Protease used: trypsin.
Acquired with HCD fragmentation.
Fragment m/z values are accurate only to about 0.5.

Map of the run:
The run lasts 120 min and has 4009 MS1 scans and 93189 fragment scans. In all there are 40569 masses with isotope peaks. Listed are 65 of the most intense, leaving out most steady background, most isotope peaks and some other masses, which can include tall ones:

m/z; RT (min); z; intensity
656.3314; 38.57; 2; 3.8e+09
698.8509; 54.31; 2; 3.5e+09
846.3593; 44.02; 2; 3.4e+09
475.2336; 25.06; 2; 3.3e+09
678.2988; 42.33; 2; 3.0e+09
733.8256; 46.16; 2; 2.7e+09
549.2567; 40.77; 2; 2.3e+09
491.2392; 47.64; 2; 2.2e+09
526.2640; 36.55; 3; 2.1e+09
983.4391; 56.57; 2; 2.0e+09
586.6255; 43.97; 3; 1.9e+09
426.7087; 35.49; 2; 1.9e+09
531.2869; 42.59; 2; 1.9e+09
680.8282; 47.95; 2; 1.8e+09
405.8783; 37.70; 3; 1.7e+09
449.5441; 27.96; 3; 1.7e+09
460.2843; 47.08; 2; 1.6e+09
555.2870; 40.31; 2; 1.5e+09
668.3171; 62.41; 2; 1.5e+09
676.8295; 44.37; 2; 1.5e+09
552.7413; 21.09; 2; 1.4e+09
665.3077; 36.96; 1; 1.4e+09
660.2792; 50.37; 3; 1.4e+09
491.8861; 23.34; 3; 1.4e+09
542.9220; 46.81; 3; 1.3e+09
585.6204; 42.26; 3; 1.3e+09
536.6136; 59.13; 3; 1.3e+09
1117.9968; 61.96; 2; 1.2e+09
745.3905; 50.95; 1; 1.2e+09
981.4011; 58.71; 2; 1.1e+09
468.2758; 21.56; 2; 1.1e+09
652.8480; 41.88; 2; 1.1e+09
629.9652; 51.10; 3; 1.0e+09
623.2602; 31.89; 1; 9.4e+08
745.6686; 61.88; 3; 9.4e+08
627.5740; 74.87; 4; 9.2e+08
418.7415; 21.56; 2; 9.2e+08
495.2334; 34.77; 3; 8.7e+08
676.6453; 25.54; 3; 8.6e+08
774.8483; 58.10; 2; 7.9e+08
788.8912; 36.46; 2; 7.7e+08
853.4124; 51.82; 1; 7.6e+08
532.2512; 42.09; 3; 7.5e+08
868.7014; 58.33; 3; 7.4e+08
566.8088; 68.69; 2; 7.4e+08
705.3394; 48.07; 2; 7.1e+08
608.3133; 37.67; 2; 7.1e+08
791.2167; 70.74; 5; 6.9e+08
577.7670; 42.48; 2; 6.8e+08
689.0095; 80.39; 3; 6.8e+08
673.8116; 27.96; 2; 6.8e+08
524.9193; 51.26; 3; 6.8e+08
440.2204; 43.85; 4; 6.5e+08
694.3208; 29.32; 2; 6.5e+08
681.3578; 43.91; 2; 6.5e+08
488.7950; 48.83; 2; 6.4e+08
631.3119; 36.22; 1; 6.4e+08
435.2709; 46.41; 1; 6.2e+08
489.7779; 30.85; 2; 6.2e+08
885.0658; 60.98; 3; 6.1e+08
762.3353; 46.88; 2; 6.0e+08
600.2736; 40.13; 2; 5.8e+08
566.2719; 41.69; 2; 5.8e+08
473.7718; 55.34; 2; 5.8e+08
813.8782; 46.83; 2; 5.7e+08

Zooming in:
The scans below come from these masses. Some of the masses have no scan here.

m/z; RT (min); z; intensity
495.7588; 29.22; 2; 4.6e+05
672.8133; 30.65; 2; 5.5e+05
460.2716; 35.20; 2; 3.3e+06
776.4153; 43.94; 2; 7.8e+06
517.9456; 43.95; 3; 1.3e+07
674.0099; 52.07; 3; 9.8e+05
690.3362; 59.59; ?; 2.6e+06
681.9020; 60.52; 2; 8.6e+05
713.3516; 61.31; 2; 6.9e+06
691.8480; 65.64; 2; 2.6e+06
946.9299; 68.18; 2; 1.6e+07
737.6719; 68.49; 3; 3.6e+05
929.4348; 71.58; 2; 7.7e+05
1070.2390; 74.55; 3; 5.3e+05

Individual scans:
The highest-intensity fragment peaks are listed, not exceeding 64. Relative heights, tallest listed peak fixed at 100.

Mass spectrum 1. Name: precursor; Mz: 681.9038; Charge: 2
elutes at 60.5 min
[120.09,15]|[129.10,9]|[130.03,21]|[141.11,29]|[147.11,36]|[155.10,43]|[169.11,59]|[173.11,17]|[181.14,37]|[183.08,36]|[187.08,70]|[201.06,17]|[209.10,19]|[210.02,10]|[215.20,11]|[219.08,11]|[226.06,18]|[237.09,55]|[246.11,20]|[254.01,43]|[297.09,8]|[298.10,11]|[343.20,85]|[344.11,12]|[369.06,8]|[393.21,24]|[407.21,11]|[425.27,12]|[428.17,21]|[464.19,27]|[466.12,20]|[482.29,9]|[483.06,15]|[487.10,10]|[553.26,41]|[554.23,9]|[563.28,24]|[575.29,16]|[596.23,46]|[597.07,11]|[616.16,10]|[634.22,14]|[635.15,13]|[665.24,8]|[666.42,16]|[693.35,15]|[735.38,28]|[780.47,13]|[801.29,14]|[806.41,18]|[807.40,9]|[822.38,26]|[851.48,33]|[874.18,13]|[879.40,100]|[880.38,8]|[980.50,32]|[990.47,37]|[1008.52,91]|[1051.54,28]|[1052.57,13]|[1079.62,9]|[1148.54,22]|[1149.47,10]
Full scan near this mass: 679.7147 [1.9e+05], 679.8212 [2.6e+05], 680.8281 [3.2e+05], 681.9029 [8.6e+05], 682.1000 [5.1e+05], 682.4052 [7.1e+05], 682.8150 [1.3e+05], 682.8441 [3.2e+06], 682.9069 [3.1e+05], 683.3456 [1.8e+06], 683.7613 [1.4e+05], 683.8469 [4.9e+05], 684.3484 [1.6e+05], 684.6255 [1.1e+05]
Marked peaks: 147.11 y1+, 246.11 y2+, 343.20 y3+, 553.26 y5+, 666.42 y6+, 780.47 y7+, 851.48 y8+, 980.50 y9+, 1051.54 y10+, 1148.54 y11+, 215.20 b2+, 129.10 y1-H2O+, 130.03 y1-NH3+, 187.08 a2+, 554.23 y5+ isotope, 1052.57 y10+ isotope, 1149.47 y11+ isotope
Candidate sequences:
1. TIPAEANIPIPVK - 0.99

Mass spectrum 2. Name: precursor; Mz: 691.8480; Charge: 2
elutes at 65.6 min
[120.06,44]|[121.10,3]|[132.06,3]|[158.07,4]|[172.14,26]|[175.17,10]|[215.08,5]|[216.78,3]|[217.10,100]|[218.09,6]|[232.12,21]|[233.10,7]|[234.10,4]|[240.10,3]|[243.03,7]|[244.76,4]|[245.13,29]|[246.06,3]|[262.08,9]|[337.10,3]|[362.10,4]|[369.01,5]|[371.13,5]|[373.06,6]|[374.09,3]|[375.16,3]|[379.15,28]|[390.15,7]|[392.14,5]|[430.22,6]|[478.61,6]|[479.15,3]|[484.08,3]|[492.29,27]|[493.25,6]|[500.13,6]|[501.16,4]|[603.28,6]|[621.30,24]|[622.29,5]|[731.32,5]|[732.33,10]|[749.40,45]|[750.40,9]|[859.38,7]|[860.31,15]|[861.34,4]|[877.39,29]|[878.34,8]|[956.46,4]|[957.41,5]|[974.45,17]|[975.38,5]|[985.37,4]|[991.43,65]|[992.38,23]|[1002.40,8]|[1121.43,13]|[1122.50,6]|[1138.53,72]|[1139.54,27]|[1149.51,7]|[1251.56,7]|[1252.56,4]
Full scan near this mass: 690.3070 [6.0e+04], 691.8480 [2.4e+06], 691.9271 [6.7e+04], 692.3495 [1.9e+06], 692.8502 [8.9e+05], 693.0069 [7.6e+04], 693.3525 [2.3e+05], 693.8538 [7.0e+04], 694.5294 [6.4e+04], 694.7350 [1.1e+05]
Marked peaks: 175.17 y1+, 232.12 y2+, 379.15 y3+, 492.29 y4+, 621.30 y5+, 749.40 y6+, 877.39 y7+, 991.43 y8+, 1138.53 y9+, 1251.56 y10+, 245.13 b2+, 392.14 b3+, 158.07 y1-NH3+, 215.08 y2-NH3+, 362.10 y3-NH3+, 603.28 y5-H2O+, 731.32 y6-H2O+, 732.33 y6-NH3+, 859.38 y7-H2O+, 860.31 y7-NH3+, 974.45 y8-NH3+, 1121.43 y9-NH3+, 217.10 a2+, 120.06 Imm-F, 493.25 y4+ isotope, 622.29 y5+ isotope, 750.40 y6+ isotope, 861.34 y7-NH3+ isotope, 878.34 y7+ isotope, 975.38 y8-NH3+ isotope, 992.38 y8+ isotope, 1122.50 y9-NH3+ isotope, 1139.54 y9+ isotope, 1252.56 y10+ isotope
Candidate sequences:
1. MLFNQQELFGR - 0.99

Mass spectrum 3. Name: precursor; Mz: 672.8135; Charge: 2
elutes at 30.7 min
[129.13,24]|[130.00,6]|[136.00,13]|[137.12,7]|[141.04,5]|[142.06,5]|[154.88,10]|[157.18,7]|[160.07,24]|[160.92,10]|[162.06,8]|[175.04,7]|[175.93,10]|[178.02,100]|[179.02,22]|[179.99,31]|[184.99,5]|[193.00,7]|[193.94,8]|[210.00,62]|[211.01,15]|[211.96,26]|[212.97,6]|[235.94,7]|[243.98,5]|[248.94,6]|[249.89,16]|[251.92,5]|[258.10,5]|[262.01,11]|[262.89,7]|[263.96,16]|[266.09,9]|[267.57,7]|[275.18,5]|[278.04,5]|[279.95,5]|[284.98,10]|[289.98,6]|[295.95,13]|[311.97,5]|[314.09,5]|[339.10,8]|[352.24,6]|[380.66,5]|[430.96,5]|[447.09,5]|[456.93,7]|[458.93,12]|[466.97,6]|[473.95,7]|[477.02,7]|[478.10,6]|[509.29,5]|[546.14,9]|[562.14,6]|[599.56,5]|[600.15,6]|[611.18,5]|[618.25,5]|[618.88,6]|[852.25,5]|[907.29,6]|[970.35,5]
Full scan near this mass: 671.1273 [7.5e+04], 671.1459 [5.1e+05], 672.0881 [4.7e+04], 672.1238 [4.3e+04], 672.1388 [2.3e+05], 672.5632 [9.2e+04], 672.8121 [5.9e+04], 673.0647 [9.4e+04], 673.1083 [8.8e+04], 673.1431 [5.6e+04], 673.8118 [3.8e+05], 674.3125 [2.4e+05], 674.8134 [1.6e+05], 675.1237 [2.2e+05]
Marked peaks: none
Candidate sequences: no reliable match

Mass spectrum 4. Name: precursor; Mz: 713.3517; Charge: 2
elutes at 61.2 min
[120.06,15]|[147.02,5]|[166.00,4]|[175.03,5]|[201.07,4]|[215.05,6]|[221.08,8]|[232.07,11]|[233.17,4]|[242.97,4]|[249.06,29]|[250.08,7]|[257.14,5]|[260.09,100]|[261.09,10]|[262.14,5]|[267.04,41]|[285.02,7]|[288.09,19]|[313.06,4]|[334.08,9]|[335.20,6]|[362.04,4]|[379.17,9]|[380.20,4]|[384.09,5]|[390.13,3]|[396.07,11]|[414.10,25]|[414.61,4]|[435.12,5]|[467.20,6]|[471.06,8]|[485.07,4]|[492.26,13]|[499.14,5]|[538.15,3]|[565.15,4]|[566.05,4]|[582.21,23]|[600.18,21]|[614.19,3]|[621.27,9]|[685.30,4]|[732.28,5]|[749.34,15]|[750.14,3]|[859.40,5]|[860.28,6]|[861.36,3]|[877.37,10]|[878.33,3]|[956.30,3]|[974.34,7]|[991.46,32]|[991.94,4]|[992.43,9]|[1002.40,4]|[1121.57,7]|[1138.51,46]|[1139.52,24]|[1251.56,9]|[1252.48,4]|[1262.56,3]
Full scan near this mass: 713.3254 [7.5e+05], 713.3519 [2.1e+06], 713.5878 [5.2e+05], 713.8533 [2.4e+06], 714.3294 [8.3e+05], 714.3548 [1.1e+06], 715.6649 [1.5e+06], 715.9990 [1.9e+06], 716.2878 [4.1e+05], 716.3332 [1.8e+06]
Relative to scan 2, this peptide measures about 43.01 Da heavier. Recurring here: that scan's y2+, y3+, y4+, y5+, y6+, y7+, y8+ and y9+. Moved by the same mass: that scan's b2+ to 288.09, b3+ to 435.12.
Marked peaks: 232.07 y2+, 379.17 y3+, 492.26 y4+, 621.27 y5+, 749.34 y6+, 877.37 y7+, 991.46 y8+, 1138.51 y9+, 288.09 b2+, 435.12 b3+, 215.05 y2-NH3+, 362.04 y3-NH3+, 732.28 y6-NH3+, 859.40 y7-H2O+, 860.28 y7-NH3+, 974.34 y8-NH3+, 1121.57 y9-NH3+, 147.02 a1+, 260.09 a2+, 1251.56 y10+ or b10+, 120.06 Imm-F, 861.36 y7-NH3+ isotope, 878.33 y7+ isotope, 1139.52 y9+ isotope
Candidate sequences:
1. [+43.0058]-MLFNQQELFGR - 0.85

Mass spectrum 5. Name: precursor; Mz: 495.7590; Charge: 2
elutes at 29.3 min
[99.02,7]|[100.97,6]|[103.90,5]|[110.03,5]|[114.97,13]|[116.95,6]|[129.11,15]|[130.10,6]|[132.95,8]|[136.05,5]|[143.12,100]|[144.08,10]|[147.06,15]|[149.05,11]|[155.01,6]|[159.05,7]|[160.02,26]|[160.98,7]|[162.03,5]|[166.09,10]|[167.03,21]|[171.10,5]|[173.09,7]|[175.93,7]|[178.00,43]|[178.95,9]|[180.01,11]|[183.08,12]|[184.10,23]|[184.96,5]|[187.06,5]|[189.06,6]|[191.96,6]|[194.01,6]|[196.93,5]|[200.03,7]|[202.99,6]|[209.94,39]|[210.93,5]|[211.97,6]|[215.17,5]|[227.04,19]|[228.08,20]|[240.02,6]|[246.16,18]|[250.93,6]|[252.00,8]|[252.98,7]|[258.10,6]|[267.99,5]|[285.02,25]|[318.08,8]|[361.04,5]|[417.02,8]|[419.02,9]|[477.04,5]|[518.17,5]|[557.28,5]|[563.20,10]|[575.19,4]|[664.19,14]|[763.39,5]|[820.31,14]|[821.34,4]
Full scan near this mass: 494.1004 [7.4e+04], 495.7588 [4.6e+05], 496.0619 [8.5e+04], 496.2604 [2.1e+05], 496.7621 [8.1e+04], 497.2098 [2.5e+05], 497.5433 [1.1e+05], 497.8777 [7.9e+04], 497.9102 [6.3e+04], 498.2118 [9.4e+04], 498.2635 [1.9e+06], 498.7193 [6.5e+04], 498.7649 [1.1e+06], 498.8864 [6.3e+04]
Marked peaks: 147.06 y1+, 246.16 y2+, 361.04 y3+, 563.20 y5+, 763.39 y7+, 228.08 b2+, 129.11 y1-H2O+, 209.94 b2-H2O+, 200.03 a2+
Candidate sequences:
1. NLLSSDDVK - 0.90

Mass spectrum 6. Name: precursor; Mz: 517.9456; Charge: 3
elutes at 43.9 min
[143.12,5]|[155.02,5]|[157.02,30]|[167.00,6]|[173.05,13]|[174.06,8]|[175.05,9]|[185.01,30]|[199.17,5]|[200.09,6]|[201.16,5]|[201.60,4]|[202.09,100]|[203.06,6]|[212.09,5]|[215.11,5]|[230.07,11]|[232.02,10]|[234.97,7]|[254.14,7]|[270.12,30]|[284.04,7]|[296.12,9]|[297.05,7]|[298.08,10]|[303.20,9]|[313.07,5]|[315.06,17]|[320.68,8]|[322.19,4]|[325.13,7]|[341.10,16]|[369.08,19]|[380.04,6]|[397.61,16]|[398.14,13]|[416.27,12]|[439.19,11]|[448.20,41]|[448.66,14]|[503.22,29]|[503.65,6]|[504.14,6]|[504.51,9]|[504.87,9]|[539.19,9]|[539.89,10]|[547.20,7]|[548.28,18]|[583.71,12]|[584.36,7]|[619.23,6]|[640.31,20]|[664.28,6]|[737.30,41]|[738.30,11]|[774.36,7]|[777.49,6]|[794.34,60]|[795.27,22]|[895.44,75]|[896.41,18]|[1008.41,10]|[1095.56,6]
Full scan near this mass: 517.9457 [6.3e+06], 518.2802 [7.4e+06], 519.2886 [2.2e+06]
Marked peaks: 175.05 y1+, 232.02 y2+, 303.20 y3+, 416.27 y4+, 503.22 y5+, 640.31 y6+, 320.68 y6++, 737.30 y7+, 794.34 y8+, 397.61 y8++, 895.44 y9+, 448.20 y9++, 1008.41 y10+, 504.87 y10++, 1095.56 y11+, 548.28 y11++, 583.71 y12++, 619.23 y13++, 202.09 b2+, 315.06 b3+, 157.02 y1-H2O+, 215.11 y2-NH3+, 185.01 b2-NH3+, 298.08 b3-NH3+, 369.08 b4-NH3+ or y7++, 439.19 b5-H2O+ or y9-H2O++, 738.30 y7+ isotope, 795.27 y8+ isotope, 896.41 y9+ isotope
Candidate sequences:
1. SNLAASLTGPHSIAGR - 0.99

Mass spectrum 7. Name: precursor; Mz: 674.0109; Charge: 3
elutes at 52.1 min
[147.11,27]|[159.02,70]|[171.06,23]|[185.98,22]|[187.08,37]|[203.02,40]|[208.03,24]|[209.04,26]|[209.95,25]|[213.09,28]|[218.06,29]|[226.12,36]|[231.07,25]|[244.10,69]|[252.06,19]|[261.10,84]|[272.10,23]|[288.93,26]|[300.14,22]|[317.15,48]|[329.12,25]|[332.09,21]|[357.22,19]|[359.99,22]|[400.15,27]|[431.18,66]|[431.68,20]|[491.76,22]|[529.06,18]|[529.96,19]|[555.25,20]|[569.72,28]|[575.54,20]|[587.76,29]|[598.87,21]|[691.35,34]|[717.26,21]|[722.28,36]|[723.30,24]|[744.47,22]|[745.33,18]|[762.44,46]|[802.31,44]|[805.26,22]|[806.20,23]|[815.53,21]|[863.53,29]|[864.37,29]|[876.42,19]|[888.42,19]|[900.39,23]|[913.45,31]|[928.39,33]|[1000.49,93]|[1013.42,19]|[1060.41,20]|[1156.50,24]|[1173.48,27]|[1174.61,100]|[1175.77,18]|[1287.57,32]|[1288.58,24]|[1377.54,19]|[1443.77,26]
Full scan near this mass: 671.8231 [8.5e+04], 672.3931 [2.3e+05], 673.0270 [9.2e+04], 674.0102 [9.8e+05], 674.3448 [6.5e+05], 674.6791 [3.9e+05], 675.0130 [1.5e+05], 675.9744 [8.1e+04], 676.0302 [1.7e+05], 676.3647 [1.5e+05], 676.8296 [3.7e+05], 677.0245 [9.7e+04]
Marked peaks: 147.11 y1+, 261.10 y2+, 431.18 y4+, 691.35 y6+, 762.44 y7+, 863.53 y8+, 1000.49 y9+, 1174.61 y11+, 587.76 y11++, 1287.57 y12+, 1443.77 y14+, 722.28 y14++, 802.31 y15++, 187.08 b2+, 209.04 b4++, 244.10 y2-NH3+, 744.47 y7-H2O+, 491.76 y9-H2O++, 928.39 b18-H2O++, 159.02 a2+, 1175.77 y11+ isotope, 1288.58 y12+ isotope
Candidate sequences:
1. VSTEC[+57.0215]GVISSHTAFIAVNK - 0.99

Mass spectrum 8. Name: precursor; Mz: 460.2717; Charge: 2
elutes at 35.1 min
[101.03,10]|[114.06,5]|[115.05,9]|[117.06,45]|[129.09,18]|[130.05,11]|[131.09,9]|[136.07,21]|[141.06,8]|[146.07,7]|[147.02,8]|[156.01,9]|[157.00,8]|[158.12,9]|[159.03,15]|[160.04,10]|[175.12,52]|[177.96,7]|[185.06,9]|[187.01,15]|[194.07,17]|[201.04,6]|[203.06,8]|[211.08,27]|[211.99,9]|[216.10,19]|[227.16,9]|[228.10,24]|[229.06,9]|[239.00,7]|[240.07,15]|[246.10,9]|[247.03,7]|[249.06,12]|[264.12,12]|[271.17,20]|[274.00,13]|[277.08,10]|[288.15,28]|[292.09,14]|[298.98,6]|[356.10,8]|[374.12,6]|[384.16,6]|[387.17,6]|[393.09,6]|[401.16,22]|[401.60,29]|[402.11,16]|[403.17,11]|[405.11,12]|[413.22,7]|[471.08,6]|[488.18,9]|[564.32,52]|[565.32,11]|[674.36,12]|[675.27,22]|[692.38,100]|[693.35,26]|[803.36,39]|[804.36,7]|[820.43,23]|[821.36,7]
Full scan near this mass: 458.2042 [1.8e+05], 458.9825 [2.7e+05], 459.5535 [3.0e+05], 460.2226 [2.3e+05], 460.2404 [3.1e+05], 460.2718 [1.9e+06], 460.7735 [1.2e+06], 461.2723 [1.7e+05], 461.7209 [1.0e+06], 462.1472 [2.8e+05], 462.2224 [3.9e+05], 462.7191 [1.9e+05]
Marked peaks: 175.12 y1+, 288.15 y2+, 401.16 y3+, 564.32 y4+, 692.38 y5+, 820.43 y6+, 228.10 b2+, 356.10 b3+, 271.17 y2-NH3+, 384.16 y3-NH3+, 211.08 b2-NH3+, 136.07 Imm-Y, 565.32 y4+ isotope, 693.35 y5+ isotope, 821.36 y6+ isotope
Candidate sequences:
1. VQQYIIR - 0.99

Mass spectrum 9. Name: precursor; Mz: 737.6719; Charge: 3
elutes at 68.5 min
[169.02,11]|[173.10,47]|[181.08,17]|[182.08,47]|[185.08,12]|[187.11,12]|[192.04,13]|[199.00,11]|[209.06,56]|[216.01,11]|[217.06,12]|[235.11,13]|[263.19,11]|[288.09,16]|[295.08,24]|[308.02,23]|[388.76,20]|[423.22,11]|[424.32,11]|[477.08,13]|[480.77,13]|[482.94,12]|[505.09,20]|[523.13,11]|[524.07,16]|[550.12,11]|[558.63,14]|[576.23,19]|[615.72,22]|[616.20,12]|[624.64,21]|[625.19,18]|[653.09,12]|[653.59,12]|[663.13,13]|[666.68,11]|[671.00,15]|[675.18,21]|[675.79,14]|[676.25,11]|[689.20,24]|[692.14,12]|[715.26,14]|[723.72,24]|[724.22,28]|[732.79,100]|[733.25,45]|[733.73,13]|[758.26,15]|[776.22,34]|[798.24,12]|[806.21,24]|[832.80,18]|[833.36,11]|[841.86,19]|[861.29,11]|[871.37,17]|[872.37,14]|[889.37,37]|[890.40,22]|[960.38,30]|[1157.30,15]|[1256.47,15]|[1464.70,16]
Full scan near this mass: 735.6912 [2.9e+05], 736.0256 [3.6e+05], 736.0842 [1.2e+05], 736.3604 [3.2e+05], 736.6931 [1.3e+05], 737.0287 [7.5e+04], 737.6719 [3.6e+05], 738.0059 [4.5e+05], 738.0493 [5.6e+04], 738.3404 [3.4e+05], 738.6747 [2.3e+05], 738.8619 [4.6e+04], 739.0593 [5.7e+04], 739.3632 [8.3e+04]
Marked peaks: 182.08 y1+, 295.08 y2+, 209.06 b2+, 308.02 b3+, 423.22 b4+, 675.18 b6+, 776.22 b7+, 388.76 b7++, 889.37 b8+, 960.38 b9+, 480.77 b9++, 524.07 b10++, 624.64 b12++, 675.79 b13++, 1464.70 b14+, 732.79 b14++, 806.21 b15++, 841.86 b16++, 758.26 b7-H2O+, 871.37 b8-H2O+, 615.72 b12-H2O++, 723.72 b14-H2O++, 832.80 b16-H2O++, 181.08 a2+, 890.40 b8+ isotope
Candidate sequences:
1. AHVDDHTLASSNTDFAFSLY - 0.99

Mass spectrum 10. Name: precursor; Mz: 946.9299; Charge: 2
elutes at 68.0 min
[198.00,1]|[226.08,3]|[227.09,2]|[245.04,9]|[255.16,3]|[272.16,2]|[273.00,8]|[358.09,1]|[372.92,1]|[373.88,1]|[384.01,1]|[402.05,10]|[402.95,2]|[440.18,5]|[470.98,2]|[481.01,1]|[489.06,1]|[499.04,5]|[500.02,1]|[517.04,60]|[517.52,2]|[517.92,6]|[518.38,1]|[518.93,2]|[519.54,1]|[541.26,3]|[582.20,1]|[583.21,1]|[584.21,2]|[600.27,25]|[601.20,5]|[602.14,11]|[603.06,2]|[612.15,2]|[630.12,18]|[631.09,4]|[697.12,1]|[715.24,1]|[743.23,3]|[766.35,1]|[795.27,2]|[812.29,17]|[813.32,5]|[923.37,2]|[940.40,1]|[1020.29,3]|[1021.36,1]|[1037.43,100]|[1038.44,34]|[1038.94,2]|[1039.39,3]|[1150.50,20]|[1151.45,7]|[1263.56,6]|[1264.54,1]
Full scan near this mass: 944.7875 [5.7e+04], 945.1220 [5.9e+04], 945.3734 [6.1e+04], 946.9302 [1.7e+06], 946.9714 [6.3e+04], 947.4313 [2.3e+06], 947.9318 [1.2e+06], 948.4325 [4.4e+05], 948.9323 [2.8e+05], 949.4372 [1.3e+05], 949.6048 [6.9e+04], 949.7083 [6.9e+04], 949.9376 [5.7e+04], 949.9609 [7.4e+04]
Marked peaks: 272.16 y2+, 440.18 y4+, 600.27 y5+, 812.29 y7+, 1037.43 y9+, 1150.50 y10+, 1263.56 y11+, 273.00 b2+, 402.05 b3+, 517.04 b4+, 630.12 b5+, 743.23 b6+, 795.27 y7-NH3+, 499.04 b4-H2O+, 245.04 a2+, 602.14 a5+, 402.95 b3+ isotope, 500.02 b4-H2O+ isotope, 601.20 y5+ isotope, 631.09 b5+ isotope, 813.32 y7+ isotope, 1038.44 y9+ isotope, 1151.45 y10+ isotope, 1264.54 y11+ isotope
Candidate sequences:
1. C[+39.9949]EEDLLLPQPDC[+57.0215]PAPR - 0.75

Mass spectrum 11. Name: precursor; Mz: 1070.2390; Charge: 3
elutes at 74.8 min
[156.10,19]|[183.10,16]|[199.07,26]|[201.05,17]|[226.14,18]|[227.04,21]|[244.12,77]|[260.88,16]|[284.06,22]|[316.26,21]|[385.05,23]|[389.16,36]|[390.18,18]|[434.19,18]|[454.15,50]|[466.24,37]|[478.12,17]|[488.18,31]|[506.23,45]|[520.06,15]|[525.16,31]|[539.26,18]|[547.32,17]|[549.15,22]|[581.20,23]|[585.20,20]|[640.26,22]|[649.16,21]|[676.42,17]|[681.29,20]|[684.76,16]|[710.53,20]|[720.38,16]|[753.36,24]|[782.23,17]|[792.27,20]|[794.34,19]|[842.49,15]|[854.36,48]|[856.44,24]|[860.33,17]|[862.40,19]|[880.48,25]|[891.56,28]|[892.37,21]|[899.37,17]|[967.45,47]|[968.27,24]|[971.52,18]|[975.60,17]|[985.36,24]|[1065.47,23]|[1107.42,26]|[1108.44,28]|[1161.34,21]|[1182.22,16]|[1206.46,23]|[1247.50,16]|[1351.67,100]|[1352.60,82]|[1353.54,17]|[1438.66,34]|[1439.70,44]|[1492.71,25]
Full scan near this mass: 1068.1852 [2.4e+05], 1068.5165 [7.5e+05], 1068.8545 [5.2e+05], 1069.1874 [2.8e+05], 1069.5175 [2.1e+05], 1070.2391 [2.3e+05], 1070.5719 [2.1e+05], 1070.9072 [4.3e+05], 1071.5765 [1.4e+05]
Marked peaks: 244.12 y2+, 454.15 y4+, 525.16 y5+, 753.36 y7+, 854.36 y8+, 967.45 y9+, 1351.67 y13+, 676.42 y13++, 1438.66 y14+, 506.23 b4+, 856.44 b8+, 971.52 b9+, 649.16 b12++, 226.14 y2-H2O+, 227.04 y2-NH3+, 488.18 b4-H2O+, 585.20 b5-H2O+ or b11++, 968.27 y9+ isotope, 1352.60 y13+ isotope
Candidate sequences:
1. KYTLPPGVDPTQVSSSLSPEGTLTVEAPLPK - 0.90

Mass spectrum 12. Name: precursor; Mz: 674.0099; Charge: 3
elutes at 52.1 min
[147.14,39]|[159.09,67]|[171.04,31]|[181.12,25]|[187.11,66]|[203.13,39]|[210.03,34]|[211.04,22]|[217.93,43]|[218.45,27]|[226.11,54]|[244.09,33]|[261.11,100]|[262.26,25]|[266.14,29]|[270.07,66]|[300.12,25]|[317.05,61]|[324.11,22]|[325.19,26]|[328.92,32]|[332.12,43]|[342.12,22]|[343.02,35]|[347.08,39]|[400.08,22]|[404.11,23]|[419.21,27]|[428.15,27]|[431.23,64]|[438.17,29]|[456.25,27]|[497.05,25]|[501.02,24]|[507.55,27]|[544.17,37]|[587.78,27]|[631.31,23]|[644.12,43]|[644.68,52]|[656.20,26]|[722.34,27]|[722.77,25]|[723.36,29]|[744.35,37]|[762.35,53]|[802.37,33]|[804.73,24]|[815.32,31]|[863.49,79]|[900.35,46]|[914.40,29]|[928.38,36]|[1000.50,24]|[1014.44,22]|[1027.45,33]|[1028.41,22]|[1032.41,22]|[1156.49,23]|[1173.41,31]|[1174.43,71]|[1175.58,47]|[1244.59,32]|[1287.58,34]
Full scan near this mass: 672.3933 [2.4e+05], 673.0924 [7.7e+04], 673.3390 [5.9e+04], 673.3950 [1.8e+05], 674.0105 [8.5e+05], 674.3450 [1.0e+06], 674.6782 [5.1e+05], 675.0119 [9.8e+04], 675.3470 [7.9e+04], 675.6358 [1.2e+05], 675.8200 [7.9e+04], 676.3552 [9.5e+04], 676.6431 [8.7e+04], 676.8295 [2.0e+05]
Same precursor as scan 7 and at about the same time. The peaks in common include scan 7's y7+, y8+, y9+, y11+, y11++, y12+, y14++ and y15++.
Marked peaks: 147.14 y1+, 261.11 y2+, 431.23 y4+, 762.35 y7+, 863.49 y8+, 1000.50 y9+, 501.02 y9++, 1174.43 y11+, 587.78 y11++, 1287.58 y12+, 644.68 y12++, 722.34 y14++, 802.37 y15++, 187.11 b2+, 342.12 y3-H2O+, 744.35 y7-H2O+, 270.07 b3-H2O+, 656.20 b13-H2O++, 159.09 a2+, 544.17 y5+ or y10++, 1175.58 y11+ isotope
Candidate sequences:
1. VSTEC[+57.0215]GVISSHTAFIAVNK - 0.99

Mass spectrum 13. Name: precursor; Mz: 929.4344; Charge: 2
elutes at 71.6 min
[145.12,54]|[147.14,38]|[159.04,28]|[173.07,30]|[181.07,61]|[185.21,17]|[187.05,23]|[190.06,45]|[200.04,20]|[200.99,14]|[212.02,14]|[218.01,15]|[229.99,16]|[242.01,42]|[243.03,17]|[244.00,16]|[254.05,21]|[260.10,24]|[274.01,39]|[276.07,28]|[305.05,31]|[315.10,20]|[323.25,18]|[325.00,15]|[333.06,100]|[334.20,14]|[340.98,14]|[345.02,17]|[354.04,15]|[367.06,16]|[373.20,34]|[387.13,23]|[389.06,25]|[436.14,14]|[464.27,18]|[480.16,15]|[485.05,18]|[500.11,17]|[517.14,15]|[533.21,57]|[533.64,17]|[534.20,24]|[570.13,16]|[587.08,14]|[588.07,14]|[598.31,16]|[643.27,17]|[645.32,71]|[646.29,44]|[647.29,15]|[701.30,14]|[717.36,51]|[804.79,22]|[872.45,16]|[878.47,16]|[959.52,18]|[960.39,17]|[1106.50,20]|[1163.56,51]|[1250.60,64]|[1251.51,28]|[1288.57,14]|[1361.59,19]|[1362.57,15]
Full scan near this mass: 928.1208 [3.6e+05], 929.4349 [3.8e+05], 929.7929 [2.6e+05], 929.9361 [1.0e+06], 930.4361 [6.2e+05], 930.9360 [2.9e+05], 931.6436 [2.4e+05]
Marked peaks: 147.14 y1+, 260.10 y2+, 373.20 y3+, 533.21 y4+, 717.36 y6+, 959.52 y8+, 1106.50 y9+, 1163.56 y10+, 1250.60 y11+, 173.07 b2+, 333.06 b3+, 480.16 b4+, 1361.59 y12-NH3+, 315.10 b3-H2O+, 145.12 a2+, 305.05 a3+, 1251.51 y11+ isotope, 1362.57 y12-NH3+ isotope
Candidate sequences:
1. DGC[+57.0215]FQSGFNQAIC[+57.0215]LIK - 0.99

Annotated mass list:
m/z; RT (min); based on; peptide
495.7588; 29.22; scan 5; NLLSSDDVK
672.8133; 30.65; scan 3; unknown
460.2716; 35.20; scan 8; VQQYIIR
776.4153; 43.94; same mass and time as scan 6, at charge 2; SNLAASLTGPHSIAGR
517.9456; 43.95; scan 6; SNLAASLTGPHSIAGR
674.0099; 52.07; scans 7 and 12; VSTEC[+57.0215]GVISSHTAFIAVNK
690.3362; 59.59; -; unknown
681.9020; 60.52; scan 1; TIPAEANIPIPVK
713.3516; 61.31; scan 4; [+43.0058]-MLFNQQELFGR
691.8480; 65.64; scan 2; MLFNQQELFGR
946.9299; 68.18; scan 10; C[+39.9949]EEDLLLPQPDC[+57.0215]PAPR (uncertain)
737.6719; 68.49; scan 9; AHVDDHTLASSNTDFAFSLY
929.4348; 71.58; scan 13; DGC[+57.0215]FQSGFNQAIC[+57.0215]LIK
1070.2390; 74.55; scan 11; KYTLPPGVDPTQVSSSLSPEGTLTVEAPLPK